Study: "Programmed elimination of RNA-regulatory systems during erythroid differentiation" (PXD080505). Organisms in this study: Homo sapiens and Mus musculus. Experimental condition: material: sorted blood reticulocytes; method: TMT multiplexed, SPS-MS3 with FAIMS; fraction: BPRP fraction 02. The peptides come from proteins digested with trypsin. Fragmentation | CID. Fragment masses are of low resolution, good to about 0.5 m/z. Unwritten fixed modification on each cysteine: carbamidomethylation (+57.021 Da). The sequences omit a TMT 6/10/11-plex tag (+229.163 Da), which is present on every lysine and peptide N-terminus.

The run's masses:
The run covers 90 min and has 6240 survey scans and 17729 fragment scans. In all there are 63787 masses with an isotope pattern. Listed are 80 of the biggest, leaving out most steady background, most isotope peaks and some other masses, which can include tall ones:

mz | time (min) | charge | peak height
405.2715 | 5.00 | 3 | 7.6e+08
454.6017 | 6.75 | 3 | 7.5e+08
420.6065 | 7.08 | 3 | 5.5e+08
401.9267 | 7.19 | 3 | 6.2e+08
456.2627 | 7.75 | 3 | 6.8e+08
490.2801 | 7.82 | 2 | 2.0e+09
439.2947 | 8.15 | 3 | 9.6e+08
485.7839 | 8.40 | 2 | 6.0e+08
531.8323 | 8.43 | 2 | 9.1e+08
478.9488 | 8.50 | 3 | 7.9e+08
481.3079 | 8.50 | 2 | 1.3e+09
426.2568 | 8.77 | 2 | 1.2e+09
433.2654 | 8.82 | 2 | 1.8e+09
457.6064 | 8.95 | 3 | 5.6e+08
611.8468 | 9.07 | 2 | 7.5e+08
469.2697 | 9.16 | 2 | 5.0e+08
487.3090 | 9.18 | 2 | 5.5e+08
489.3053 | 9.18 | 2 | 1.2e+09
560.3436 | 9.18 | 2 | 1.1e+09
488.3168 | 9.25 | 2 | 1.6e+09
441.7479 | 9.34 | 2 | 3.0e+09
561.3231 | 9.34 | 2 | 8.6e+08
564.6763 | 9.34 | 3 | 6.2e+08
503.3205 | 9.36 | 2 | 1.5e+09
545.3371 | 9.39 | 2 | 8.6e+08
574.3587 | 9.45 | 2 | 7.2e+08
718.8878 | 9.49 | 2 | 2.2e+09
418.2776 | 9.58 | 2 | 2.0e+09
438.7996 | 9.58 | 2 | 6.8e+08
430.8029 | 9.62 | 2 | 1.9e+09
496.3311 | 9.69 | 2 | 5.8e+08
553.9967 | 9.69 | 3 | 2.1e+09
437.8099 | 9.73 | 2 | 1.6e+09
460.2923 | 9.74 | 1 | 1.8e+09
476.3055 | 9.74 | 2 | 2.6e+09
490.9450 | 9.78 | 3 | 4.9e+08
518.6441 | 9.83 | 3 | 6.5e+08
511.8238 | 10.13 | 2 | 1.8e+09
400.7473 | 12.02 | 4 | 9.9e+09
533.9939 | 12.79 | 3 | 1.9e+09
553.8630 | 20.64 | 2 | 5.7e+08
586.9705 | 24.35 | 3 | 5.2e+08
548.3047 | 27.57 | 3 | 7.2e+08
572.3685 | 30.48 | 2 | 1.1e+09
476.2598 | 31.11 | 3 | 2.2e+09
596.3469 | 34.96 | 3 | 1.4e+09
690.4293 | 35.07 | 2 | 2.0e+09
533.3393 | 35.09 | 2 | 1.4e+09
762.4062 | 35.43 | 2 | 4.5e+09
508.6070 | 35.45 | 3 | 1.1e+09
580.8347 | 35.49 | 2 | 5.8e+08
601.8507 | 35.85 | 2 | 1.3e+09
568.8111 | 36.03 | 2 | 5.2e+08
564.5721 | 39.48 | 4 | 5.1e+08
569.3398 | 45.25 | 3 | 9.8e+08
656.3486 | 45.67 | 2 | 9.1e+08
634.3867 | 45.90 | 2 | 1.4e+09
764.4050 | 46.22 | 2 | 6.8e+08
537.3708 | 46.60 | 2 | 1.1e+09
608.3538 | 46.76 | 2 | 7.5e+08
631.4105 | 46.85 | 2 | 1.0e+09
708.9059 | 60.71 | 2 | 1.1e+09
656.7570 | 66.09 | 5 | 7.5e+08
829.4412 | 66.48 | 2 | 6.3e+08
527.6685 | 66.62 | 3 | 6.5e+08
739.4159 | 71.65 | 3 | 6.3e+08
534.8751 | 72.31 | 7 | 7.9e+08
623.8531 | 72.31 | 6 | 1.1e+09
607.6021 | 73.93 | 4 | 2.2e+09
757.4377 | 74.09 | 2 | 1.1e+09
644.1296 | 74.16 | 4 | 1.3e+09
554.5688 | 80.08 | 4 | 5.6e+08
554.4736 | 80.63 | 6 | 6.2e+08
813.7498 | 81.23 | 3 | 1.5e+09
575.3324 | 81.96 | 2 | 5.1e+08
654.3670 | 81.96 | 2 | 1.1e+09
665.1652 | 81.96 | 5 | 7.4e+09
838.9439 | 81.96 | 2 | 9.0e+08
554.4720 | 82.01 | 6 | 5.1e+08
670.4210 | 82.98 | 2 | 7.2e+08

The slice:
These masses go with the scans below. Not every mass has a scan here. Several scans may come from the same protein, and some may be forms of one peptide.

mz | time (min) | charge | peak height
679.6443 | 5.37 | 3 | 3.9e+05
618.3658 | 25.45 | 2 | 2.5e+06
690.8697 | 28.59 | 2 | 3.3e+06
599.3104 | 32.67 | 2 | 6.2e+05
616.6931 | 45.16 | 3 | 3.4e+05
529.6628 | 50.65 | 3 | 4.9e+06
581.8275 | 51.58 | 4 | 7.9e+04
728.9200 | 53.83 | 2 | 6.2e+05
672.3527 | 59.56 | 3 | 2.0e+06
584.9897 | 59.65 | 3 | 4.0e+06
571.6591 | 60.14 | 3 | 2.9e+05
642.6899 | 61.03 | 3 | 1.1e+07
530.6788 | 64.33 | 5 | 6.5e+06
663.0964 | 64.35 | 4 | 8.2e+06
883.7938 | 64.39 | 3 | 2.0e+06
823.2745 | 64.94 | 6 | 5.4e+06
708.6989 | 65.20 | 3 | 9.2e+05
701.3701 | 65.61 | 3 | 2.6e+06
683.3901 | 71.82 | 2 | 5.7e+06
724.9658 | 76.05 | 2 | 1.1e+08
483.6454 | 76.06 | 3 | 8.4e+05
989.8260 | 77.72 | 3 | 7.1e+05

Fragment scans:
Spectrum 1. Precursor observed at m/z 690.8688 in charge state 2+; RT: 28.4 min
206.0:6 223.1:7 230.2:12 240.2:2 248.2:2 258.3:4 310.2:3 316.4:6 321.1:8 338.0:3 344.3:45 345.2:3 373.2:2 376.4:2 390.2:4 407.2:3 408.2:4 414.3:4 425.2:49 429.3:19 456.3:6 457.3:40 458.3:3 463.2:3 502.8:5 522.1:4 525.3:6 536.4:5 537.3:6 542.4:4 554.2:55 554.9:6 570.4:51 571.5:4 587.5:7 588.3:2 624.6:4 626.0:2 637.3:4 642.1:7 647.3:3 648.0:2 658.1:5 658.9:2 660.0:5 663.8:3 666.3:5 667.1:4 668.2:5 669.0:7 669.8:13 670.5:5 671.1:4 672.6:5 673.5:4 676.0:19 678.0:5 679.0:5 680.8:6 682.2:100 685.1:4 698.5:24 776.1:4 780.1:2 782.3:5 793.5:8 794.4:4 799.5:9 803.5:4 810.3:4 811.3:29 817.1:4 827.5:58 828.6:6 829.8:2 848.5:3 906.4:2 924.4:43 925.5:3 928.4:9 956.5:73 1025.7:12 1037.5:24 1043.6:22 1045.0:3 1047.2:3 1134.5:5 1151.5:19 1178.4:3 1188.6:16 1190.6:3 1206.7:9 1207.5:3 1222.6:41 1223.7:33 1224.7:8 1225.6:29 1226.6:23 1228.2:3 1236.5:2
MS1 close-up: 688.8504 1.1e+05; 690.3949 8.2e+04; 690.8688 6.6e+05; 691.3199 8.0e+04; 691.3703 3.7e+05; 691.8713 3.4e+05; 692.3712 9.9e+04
What each peak is: {"425.2": "y3", "554.2": "y4", "811.3": "y6", "924.4": "y7", "1037.5": "y8", "344.3": "b1", "457.3": "b2", "570.4": "b3", "698.5": "b4", "827.5": "b5", "956.5": "b6", "1043.6": "b7", "1206.7": "b8", "321.1": "y2-NH3", "407.2": "y3-H2O", "408.2": "y3-NH3", "666.3": "y5-NH3", "906.4": "y7-H2O", "1025.7": "b7-H2O", "1188.6": "b8-H2O", "429.3": "a2", "542.4": "a3", "670.5": "a4", "799.5": "a5", "682.2": "p-H2O++", "458.3": "b2 isotope", "571.5": "b3 isotope", "828.6": "b5 isotope", "925.5": "y7 isotope", "1207.5": "b8 isotope"}
Match: NLLQEESYR
Estimated confidence: 99%
Alternatives: -

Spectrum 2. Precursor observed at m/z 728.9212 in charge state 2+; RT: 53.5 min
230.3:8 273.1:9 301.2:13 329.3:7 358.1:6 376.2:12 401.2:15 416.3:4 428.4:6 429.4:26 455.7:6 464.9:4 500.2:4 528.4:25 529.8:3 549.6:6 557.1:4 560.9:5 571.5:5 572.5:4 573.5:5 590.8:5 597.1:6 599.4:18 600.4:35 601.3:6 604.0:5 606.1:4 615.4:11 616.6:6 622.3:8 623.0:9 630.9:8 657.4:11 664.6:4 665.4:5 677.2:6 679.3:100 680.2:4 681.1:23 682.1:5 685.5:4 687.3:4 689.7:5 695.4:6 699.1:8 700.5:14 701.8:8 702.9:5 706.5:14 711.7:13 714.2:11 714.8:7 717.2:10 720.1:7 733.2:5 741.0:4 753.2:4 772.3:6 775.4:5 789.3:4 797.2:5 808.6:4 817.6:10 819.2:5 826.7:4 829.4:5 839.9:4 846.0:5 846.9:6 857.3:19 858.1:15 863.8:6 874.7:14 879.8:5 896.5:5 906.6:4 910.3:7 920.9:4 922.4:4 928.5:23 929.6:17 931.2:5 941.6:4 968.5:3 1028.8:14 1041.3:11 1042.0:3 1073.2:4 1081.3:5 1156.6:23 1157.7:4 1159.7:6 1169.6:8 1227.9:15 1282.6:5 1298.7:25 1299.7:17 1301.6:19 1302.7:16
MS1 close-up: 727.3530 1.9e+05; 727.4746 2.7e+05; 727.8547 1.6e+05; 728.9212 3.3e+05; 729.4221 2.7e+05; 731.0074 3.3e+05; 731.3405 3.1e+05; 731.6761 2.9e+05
What each peak is: {"416.3": "y4", "600.4": "y6", "1028.8": "y10", "1156.6": "y12", "301.2": "b1", "358.1": "b2", "429.4": "b3", "528.4": "b4", "599.4": "b5", "857.3": "b7", "928.5": "b8", "1169.6": "b11", "1282.6": "b12", "273.1": "a1", "401.2": "a3", "571.5": "a5", "700.5": "a6", "601.3": "y6 isotope", "1157.7": "y12 isotope"}
Match: AGAVAEEALGAIR
Estimated confidence: 99%
Alternatives: -

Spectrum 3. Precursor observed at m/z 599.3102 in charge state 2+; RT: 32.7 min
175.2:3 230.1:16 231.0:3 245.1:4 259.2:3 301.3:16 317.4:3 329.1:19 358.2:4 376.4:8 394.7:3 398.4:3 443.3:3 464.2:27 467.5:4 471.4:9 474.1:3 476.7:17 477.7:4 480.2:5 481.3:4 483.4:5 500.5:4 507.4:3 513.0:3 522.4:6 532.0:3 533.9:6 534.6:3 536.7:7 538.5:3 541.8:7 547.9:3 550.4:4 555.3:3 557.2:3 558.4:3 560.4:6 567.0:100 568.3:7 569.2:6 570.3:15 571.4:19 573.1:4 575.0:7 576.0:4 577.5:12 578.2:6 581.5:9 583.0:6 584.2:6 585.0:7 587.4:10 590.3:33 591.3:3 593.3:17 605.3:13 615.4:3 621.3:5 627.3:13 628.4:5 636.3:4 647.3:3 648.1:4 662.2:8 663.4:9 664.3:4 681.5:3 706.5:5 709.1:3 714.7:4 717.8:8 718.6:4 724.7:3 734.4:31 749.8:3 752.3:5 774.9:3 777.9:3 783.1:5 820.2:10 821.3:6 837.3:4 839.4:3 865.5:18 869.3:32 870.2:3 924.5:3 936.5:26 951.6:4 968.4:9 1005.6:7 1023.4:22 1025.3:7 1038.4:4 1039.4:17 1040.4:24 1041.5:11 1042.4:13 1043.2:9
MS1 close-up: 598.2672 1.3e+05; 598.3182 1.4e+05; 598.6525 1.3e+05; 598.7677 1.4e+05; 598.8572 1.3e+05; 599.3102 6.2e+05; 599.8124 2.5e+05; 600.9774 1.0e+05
What each peak is: {"175.2": "y1", "464.2": "y4", "593.3": "y5", "869.3": "y7", "329.1": "b1", "605.3": "b3", "734.4": "b4", "865.5": "b5", "936.5": "b6", "1023.4": "b7", "587.4": "b3-H2O", "301.3": "a1", "577.5": "a3", "590.3": "p-H2O++", "870.2": "y7 isotope"}
Match: VFEEMASR
Estimated confidence: 98%
Alternatives: -

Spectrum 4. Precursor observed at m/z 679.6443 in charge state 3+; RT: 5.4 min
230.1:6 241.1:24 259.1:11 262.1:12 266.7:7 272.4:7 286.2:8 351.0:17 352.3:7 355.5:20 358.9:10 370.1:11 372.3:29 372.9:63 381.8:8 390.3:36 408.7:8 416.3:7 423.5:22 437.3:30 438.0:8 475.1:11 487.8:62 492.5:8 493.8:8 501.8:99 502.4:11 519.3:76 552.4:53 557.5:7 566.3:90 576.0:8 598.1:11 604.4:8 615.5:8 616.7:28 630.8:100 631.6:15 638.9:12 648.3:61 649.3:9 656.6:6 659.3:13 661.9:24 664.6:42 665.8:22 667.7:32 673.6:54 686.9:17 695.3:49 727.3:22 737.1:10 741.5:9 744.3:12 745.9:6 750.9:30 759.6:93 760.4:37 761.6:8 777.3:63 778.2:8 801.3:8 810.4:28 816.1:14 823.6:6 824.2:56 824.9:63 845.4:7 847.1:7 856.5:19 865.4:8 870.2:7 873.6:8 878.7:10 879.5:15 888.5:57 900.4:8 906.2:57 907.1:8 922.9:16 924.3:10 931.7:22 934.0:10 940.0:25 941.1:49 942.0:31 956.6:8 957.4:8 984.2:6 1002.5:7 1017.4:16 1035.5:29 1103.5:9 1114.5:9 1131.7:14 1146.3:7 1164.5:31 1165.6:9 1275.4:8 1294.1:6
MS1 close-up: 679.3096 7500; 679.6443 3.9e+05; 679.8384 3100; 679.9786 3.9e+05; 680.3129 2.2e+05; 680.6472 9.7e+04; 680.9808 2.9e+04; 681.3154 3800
What each peak is: {"262.1": "y2", "390.3": "y3", "519.3": "y4", "648.3": "y5", "777.3": "y6", "1035.5": "y8", "1164.5": "y9", "615.5": "b4", "372.9": "b5++", "873.6": "b6", "437.3": "b6++", "1002.5": "b7", "501.8": "b7++", "1131.7": "b8", "566.3": "b8++", "630.8": "b9++", "695.3": "b10++", "824.9": "b12++", "888.5": "b13++", "856.5": "b6-NH3", "750.9": "b11-H2O++", "879.5": "b13-H2O++", "922.9": "b14-H2O++", "673.6": "p-H2O+++", "649.3": "y5 isotope", "778.2": "y6 isotope", "1165.6": "y9 isotope"}
Match: RAGTEEEEEEEEQSR
Estimated confidence: 99%
Alternatives: -

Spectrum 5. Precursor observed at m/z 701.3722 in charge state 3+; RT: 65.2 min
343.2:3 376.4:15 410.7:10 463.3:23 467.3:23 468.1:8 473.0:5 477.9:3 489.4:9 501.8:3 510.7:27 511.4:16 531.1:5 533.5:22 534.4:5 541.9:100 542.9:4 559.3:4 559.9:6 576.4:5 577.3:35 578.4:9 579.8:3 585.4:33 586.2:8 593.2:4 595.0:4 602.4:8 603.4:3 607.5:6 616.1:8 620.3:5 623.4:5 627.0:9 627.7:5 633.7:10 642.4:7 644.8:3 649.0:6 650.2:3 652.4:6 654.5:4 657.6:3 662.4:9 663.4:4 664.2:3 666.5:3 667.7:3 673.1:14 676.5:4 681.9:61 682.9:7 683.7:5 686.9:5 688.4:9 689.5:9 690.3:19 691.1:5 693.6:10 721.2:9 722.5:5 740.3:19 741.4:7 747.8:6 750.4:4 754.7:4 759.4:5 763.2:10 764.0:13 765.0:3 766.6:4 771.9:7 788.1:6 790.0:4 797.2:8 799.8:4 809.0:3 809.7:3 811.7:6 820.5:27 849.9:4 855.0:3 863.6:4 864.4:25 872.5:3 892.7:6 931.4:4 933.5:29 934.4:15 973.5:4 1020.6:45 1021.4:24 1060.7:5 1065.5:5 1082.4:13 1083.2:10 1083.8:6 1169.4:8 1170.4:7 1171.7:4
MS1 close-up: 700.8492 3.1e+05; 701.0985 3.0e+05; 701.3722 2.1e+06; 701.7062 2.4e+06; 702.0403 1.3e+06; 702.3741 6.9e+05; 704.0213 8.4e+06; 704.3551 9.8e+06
What each peak is: {"376.4": "y1", "463.3": "y2", "577.3": "y3", "740.3": "y4", "1082.4": "y7", "541.9": "y7++", "1169.4": "y8", "585.4": "y8++", "721.2": "b4", "933.5": "b6", "1020.6": "b7", "510.7": "b7++", "681.9": "b10++", "763.2": "b11++", "864.4": "b13++", "673.1": "b10-H2O++", "820.5": "b12++ or b5", "578.4": "y3 isotope", "741.4": "y4 isotope", "934.4": "b6 isotope", "1021.4": "b7 isotope", "1170.4": "y8 isotope"}
Match: NFTEVLSPNMYNSK
Estimated confidence: 99%
Alternatives: -

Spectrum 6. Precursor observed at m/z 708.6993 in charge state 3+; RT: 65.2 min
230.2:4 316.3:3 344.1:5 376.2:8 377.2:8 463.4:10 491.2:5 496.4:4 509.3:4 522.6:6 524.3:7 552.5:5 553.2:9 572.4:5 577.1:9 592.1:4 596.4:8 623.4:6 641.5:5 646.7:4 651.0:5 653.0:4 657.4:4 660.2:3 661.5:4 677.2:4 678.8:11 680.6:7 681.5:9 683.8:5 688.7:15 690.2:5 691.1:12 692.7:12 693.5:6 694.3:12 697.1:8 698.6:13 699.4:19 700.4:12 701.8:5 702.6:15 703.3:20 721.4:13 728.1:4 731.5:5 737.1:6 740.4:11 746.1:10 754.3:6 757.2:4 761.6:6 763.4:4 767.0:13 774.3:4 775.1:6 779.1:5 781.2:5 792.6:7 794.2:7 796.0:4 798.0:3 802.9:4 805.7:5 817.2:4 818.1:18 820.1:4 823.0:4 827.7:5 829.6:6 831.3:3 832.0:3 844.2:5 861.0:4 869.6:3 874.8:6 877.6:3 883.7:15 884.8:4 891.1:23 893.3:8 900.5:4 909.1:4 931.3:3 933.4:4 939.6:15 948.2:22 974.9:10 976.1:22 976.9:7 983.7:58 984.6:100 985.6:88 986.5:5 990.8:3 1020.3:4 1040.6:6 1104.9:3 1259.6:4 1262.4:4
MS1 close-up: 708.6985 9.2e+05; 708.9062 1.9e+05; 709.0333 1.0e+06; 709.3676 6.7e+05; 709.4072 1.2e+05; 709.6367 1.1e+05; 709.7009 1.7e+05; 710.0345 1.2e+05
What each peak is: -
Match: not identified

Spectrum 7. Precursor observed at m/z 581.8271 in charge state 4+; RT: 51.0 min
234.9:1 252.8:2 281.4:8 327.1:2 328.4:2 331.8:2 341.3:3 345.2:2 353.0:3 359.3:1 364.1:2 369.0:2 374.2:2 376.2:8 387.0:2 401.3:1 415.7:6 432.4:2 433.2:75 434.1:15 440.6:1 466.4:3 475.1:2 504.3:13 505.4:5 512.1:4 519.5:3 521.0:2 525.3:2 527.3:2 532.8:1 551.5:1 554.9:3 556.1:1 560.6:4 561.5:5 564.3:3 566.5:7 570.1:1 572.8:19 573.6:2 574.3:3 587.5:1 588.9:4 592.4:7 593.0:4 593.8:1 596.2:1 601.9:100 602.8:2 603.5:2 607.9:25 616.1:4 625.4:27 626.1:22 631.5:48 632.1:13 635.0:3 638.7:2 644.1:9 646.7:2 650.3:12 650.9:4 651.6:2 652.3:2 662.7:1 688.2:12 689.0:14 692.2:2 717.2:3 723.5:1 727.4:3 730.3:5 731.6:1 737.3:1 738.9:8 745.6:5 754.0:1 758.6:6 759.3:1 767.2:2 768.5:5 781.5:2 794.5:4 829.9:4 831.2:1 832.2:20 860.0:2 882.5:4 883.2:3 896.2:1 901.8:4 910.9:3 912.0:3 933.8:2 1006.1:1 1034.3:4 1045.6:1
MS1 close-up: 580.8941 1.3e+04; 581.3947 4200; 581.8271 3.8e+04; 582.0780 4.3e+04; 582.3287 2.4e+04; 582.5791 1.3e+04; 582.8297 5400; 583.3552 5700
What each peak is: {"376.2": "y1", "433.2": "y2", "504.3": "y3", "281.4": "y4++", "345.2": "b1", "745.6": "b5", "603.5": "b9++", "688.2": "b11++", "738.9": "b12++", "832.2": "b14++", "882.5": "b15++", "607.9": "y11-H2O++", "727.4": "b5-H2O", "434.1": "y2 isotope", "505.4": "y3 isotope"}
Match: DIESAPLHIAVTGETGAGK
Estimated confidence: 99%
Alternatives: -

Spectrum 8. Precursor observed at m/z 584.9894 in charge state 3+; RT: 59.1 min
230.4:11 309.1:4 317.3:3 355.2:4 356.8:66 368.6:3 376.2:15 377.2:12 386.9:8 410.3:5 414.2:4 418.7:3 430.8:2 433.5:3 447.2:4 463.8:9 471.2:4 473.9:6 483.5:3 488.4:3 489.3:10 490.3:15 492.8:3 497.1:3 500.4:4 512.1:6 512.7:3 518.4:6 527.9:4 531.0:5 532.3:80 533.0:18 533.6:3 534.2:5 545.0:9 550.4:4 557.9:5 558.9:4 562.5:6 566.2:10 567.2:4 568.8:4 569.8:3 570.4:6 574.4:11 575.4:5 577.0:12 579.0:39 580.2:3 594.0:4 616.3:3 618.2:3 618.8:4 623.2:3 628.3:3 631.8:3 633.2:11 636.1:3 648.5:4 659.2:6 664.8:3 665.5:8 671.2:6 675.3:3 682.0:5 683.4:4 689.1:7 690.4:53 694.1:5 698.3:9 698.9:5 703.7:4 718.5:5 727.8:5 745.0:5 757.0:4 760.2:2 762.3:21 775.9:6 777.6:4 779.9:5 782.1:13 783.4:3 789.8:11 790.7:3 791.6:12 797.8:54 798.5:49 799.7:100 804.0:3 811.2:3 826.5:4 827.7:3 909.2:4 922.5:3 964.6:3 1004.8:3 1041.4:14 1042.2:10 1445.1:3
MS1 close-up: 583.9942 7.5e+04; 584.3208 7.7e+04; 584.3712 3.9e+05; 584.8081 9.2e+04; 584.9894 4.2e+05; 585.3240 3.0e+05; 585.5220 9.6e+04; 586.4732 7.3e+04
What each peak is: {"376.2": "y1", "490.3": "y3", "690.4": "y5", "545.0": "y8++", "683.4": "y10++", "532.3": "b7++", "463.8": "y7++ or b6++", "579.0": "p-H2O+++"}
Match: SALYYVDLSGGK plus a sodium ion in place of a proton (+21.982 Da), site not determined
Estimated confidence: 40%
Alternatives: -

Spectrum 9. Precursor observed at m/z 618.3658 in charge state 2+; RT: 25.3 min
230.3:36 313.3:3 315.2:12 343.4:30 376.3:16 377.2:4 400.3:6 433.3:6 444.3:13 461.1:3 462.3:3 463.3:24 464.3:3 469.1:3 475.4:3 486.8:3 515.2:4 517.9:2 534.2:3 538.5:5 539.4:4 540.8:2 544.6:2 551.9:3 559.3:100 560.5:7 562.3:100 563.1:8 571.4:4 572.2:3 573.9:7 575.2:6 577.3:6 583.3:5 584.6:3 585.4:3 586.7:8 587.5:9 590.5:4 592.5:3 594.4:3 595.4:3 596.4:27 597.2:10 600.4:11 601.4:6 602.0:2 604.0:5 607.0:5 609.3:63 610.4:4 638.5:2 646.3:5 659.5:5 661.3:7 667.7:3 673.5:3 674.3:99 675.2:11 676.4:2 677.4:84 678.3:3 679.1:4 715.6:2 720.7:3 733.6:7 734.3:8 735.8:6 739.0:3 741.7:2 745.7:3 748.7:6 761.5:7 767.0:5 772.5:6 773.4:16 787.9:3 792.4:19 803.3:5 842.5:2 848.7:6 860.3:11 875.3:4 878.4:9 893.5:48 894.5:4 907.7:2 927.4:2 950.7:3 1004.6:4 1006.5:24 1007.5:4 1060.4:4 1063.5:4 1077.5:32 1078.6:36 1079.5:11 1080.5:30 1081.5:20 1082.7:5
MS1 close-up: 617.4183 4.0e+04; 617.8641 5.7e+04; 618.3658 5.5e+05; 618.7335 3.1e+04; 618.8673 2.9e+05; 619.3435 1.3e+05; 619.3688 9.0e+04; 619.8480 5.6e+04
What each peak is: {"376.3": "y1", "463.3": "y2", "562.3": "y3", "677.4": "y4", "792.4": "y5", "893.5": "y6", "343.4": "b1", "444.3": "b2", "559.3": "b3", "674.3": "b4", "773.4": "b5", "860.3": "b6", "842.5": "b6-H2O", "315.2": "a1", "609.3": "p-H2O++", "377.2": "y1 isotope", "464.3": "y2 isotope", "560.5": "b3 isotope", "563.1": "y3 isotope", "675.2": "b4 isotope", "678.3": "y4 isotope", "894.5": "y6 isotope"}
Match: LTDDVSK
Estimated confidence: 99%
Alternatives: -

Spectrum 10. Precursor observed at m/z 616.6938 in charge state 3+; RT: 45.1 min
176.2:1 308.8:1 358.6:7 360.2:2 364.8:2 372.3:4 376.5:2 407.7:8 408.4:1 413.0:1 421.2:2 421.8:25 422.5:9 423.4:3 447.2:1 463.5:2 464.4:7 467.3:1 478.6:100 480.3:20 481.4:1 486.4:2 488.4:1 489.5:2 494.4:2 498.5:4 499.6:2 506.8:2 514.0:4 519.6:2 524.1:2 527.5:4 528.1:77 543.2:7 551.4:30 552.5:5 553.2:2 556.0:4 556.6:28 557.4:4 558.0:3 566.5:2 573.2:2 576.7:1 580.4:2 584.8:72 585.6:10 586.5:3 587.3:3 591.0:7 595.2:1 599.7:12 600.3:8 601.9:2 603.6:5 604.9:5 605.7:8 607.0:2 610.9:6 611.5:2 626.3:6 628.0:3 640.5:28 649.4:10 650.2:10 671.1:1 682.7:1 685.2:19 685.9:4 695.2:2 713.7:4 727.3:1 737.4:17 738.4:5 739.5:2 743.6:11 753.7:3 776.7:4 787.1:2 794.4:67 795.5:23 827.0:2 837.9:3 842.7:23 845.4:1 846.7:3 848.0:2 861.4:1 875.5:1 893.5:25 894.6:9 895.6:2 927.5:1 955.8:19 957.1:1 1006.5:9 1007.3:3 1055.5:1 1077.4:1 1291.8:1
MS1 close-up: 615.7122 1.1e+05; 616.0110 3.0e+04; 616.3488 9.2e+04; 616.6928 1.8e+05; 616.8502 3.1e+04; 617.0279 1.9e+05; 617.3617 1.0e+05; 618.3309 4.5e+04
What each peak is: {"480.3": "y4", "551.4": "y5", "650.2": "y6", "737.4": "y7", "794.4": "y8", "893.5": "y9", "1006.5": "y10", "743.6": "b6", "372.3": "b6++", "842.7": "b7", "421.8": "b7++", "478.6": "b8++", "528.1": "b9++", "556.6": "b10++", "599.7": "b11++", "649.4": "b12++", "685.2": "b13++", "626.3": "b5-H2O", "640.5": "b12-H2O++", "610.9": "p-H2O+++", "481.4": "y4 isotope", "552.5": "y5 isotope", "738.4": "y7 isotope", "795.5": "y8 isotope", "894.6": "y9 isotope"}
Match: RGGGSVVIVGSVAGFTR
Estimated confidence: 99%
Alternatives: -

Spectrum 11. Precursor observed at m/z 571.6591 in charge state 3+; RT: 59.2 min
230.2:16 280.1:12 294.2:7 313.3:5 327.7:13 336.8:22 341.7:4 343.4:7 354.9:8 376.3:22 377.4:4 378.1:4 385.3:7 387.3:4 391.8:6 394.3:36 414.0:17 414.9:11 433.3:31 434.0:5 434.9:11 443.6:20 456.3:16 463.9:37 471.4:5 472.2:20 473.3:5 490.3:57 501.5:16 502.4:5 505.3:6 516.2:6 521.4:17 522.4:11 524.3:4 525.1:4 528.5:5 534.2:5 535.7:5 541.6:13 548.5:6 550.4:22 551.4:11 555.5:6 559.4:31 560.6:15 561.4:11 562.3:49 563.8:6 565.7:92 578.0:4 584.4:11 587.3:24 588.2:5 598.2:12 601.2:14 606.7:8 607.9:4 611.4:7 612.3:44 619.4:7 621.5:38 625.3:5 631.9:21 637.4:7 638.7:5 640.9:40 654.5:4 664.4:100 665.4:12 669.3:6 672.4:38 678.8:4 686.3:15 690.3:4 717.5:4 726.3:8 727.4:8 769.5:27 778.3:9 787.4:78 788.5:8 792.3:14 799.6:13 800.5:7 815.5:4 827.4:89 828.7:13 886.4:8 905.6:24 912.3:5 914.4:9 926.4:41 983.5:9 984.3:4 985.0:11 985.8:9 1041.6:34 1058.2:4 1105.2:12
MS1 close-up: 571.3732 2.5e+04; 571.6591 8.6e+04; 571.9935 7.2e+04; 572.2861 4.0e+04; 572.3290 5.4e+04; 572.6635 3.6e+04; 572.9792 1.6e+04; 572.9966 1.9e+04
What each peak is: {"376.3": "y1", "433.3": "y2", "490.3": "y3", "559.4": "y4", "672.4": "y5", "336.8": "y5++", "787.4": "y6", "394.3": "y6++", "886.4": "y7", "443.6": "y7++", "501.5": "b3", "664.4": "b4", "827.4": "b5", "463.9": "b6++", "1041.6": "b7", "521.4": "b7++", "578.0": "b8++", "612.3": "b9++", "640.9": "b10++", "769.5": "y6-H2O", "434.9": "y7-H2O++", "631.9": "b10-H2O++", "565.7": "p-H2O+++", "377.4": "y1 isotope", "502.4": "b3 isotope", "665.4": "b4 isotope", "788.5": "y6 isotope"}
Match: SALYYVDLS[-18.0106]GGK
Estimated confidence: 90%
Alternatives: -

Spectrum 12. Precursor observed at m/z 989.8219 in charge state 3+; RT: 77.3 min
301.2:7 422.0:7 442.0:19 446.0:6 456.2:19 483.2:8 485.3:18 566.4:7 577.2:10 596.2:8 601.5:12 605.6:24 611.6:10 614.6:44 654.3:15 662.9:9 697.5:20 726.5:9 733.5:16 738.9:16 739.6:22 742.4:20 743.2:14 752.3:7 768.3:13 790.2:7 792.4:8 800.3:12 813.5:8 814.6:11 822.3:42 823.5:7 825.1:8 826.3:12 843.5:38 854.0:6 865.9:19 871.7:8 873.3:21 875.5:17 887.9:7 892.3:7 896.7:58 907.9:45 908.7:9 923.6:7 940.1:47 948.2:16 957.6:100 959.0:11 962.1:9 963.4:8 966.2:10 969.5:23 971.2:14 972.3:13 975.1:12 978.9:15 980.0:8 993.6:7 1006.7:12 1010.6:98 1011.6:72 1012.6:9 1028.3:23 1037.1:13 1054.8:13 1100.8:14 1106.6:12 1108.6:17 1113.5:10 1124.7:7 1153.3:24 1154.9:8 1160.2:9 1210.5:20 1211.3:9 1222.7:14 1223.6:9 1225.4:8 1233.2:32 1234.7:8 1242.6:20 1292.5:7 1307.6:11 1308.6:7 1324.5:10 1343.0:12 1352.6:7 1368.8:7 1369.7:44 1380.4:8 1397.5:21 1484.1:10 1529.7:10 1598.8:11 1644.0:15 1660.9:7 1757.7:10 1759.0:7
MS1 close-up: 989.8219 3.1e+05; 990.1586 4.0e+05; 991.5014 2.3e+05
What each peak is: {"485.3": "y3", "614.6": "y4", "742.4": "y5", "843.5": "y6", "957.6": "y7", "577.2": "y9++", "1210.5": "y10", "1324.5": "y11", "662.9": "y11++", "1598.8": "y13", "800.3": "y13++", "873.3": "y14++", "1100.8": "y19++", "456.2": "b2", "697.5": "b4", "768.3": "b5", "896.7": "b7", "1010.6": "b8", "1222.7": "b10", "1369.7": "b11", "1644.0": "b13", "822.3": "b13++", "1757.7": "b14", "907.9": "b15++", "1113.5": "b19++", "1242.6": "b21++", "1397.5": "b23++", "596.2": "y4-H2O", "826.3": "y6-NH3", "1307.6": "y11-NH3", "993.6": "b8-NH3", "1352.6": "b11-NH3", "733.5": "b12-H2O++", "813.5": "b13-H2O++", "1233.2": "b21-H2O++", "1011.6": "b8 isotope", "1211.3": "y10 isotope", "1223.6": "b10 isotope", "1308.6": "y11-NH3 isotope"}
Match: LLLQAGANPDFNCNGPVNTQEFYR
Estimated confidence: 99%
Alternatives: -

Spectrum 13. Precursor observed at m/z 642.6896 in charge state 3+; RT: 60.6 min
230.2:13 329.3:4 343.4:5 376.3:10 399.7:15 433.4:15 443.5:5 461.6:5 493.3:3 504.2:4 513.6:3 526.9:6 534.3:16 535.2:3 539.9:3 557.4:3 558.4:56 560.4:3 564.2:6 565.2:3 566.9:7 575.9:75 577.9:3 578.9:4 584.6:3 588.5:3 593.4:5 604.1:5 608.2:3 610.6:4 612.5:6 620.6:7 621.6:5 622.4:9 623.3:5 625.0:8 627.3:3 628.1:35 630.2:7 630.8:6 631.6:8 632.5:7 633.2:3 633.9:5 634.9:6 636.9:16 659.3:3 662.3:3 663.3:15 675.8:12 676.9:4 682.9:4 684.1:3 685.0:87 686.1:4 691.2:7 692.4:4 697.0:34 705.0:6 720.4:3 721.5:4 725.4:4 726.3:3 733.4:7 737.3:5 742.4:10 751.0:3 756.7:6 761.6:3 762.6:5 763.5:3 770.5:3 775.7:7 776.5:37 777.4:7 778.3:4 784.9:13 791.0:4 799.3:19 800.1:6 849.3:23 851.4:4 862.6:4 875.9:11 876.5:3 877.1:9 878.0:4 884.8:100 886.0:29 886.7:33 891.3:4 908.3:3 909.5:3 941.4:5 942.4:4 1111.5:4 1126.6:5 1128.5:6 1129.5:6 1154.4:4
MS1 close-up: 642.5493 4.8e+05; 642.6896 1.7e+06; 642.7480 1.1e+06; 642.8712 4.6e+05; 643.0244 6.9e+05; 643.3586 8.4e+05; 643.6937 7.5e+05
What each peak is: {"376.3": "y1", "433.4": "y2", "534.3": "y3", "399.7": "y5++", "685.0": "y10++", "742.4": "y11++", "799.3": "y12++", "329.3": "b1", "558.4": "b3", "659.3": "b4", "697.0": "b10++", "675.8": "y10-H2O++", "636.9": "p-H2O+++", "535.2": "y3 isotope"}
Match: VNDTIQIDLETGK and a sodium ion in place of a proton (+21.982 Da), position not fixed by the fragments
Estimated confidence: 90%
Alternatives: -

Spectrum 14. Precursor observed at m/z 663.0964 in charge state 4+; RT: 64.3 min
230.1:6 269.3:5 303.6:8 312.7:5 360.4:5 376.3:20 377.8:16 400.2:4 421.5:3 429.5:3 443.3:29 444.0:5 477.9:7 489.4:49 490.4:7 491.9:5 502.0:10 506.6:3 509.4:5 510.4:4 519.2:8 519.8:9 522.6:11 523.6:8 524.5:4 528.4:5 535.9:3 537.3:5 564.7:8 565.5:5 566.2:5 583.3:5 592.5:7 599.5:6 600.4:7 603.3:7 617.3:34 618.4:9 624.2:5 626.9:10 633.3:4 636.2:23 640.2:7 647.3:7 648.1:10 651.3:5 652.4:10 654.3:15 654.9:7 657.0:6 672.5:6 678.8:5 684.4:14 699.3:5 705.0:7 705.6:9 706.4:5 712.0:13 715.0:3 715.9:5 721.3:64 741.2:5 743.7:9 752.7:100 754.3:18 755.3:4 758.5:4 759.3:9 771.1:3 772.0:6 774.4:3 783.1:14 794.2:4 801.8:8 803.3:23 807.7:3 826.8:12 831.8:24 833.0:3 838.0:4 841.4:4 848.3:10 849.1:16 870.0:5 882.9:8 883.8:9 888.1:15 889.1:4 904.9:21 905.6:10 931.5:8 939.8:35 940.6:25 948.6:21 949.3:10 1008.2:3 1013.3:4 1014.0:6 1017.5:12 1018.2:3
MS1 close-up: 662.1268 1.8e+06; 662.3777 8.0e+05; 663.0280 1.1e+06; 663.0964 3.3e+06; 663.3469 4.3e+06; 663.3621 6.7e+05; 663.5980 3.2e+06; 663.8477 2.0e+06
What each peak is: {"376.3": "y1", "489.4": "y2", "617.3": "y3", "752.7": "y11++", "803.3": "y12++", "400.2": "b2", "537.3": "b3", "624.2": "b4", "443.3": "b6++", "783.1": "b12++", "848.3": "b13++", "904.9": "b14++", "948.6": "b15++", "721.3": "b17+++", "754.3": "y4 or b11++", "939.8": "y14++ or b15-H2O++", "490.4": "y2 isotope", "618.4": "y3 isotope"}
Match: VAHSFNCTPIEGMLSHQLK + a sodium ion in place of a proton (+21.982 Da) (site open)
Estimated confidence: 90%
Alternatives: -

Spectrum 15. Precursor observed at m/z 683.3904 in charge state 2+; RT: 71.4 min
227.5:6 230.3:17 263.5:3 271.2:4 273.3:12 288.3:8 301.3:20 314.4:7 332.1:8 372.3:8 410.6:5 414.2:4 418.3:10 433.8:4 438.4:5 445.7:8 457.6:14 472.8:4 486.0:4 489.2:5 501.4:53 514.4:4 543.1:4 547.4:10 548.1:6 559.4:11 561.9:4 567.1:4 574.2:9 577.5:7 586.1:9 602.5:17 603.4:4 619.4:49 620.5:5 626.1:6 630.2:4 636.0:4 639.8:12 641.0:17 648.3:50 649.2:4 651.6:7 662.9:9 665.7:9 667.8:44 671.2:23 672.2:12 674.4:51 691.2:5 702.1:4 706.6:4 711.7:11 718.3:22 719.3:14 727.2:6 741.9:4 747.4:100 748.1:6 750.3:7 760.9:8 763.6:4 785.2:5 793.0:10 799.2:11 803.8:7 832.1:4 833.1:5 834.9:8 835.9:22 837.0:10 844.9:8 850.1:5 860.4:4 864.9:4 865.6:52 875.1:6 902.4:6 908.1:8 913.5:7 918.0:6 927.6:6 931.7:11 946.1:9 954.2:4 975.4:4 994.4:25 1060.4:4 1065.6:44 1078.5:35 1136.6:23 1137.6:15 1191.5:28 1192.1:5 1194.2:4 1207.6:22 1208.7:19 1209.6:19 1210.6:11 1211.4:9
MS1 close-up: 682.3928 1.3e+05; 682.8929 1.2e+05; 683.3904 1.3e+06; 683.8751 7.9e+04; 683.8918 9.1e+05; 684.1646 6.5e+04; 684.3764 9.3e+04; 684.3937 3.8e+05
What each peak is: -
Match: no peptide assigned

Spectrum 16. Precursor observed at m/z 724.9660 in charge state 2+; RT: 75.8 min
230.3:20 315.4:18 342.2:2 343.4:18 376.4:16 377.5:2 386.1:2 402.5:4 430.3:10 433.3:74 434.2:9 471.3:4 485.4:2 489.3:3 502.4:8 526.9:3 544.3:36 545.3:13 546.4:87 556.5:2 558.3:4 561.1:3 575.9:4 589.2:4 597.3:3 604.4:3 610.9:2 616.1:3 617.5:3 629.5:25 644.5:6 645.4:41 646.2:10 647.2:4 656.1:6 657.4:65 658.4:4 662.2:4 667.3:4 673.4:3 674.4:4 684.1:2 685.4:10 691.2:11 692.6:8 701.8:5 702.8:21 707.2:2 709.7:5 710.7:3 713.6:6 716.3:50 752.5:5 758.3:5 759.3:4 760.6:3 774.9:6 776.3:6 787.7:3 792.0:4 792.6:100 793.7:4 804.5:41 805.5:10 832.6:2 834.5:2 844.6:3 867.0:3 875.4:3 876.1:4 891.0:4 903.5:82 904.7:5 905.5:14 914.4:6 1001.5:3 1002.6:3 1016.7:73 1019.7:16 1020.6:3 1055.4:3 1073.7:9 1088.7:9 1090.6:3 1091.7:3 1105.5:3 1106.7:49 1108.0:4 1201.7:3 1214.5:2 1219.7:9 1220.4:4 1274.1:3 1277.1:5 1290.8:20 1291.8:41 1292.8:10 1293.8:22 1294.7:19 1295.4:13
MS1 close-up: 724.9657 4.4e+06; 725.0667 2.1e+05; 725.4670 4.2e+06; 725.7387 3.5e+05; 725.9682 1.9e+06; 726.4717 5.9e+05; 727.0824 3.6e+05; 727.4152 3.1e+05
What each peak is: {"376.4": "y1", "433.3": "y2", "546.4": "y3", "645.4": "y4", "792.6": "y5", "905.5": "y6", "1019.7": "y7", "1106.7": "y8", "343.4": "b1", "430.3": "b2", "544.3": "b3", "657.4": "b4", "804.5": "b5", "903.5": "b6", "1016.7": "b7", "1073.7": "b8", "1088.7": "y8-H2O", "315.4": "a1", "716.3": "p-H2O++", "377.5": "y1 isotope", "434.2": "y2 isotope", "545.3": "b3 isotope", "658.4": "b4 isotope", "793.7": "y5 isotope", "805.5": "b5 isotope", "1020.6": "y7 isotope"}
Match: LSNIFVIGK
Estimated confidence: 99%
Alternatives: -

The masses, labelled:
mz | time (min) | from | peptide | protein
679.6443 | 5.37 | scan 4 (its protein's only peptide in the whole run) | RAGTEEEEEEEEQSR | Psmg1 (rests on one peptide)
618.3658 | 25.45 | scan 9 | LTDDVSK | Abcb4 (or a close relative)
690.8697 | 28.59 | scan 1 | NLLQEESYR | Asb1
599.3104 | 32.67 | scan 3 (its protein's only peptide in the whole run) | VFEEMASR | Glcci1 (rests on one peptide)
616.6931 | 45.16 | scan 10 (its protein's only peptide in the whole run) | RGGGSVVIVGSVAGFTR | Dhrs4 (rests on one peptide)
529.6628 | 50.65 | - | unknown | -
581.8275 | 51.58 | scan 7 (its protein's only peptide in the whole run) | DIESAPLHIAVTGETGAGK | Tgtp1 (rests on one peptide)
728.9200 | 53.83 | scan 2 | AGAVAEEALGAIR | Abcb4
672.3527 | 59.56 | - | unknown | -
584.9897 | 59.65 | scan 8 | SALYYVDLSGGK and a sodium ion in place of a proton (+21.982 Da), position not fixed by the fragments (only a guess) | Apeh, if the peptide is right
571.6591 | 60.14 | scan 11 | SALYYVDLS[-18.0106]GGK | Apeh
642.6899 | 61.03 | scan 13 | VNDTIQIDLETGK plus a sodium ion in place of a proton (+21.982 Da), site not determined | Rps4x
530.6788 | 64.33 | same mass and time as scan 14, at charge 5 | VAHSFNCTPIEGMLSHQLK and a sodium ion in place of a proton (+21.982 Da), position not fixed by the fragments | Pa2g4
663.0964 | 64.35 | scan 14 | VAHSFNCTPIEGMLSHQLK with a sodium ion in place of a proton (+21.982 Da) (unlocalised) | Pa2g4
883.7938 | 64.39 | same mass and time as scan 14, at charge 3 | VAHSFNCTPIEGMLSHQLK and a sodium ion in place of a proton (+21.982 Da), position not fixed by the fragments | Pa2g4
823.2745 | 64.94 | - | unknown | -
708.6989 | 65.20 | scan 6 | unknown | -
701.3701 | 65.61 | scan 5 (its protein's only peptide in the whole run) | NFTEVLSPNMYNSK | Tars3 (rests on one peptide)
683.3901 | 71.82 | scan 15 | unknown | -
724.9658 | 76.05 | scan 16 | LSNIFVIGK | Rps4x
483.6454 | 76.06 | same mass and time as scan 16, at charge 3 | LSNIFVIGK | Rps4x
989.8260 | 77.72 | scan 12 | LLLQAGANPDFNCNGPVNTQEFYR | Asb1

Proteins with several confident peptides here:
- Scans 1 and 12: 2 peptides of Ankyrin repeat and SOCS box protein 1 (Asb1, Q9WV74). These scans cover residues 56-64 and 211-234 of its 336 residues.
- Scans 2 and 9: 2 peptides of Phosphatidylcholine translocator ABCB4 (Abcb4, P21440). These scans cover residues 174-180 and 249-261 of its 1276 residues. 1 of the peptides could also come from a close relative.
- Scans 13 and 16: 2 peptides of Small ribosomal subunit protein eS4 (Rps4x, P62702). These scans cover residues 156-168 and 222-230 of its 263 residues.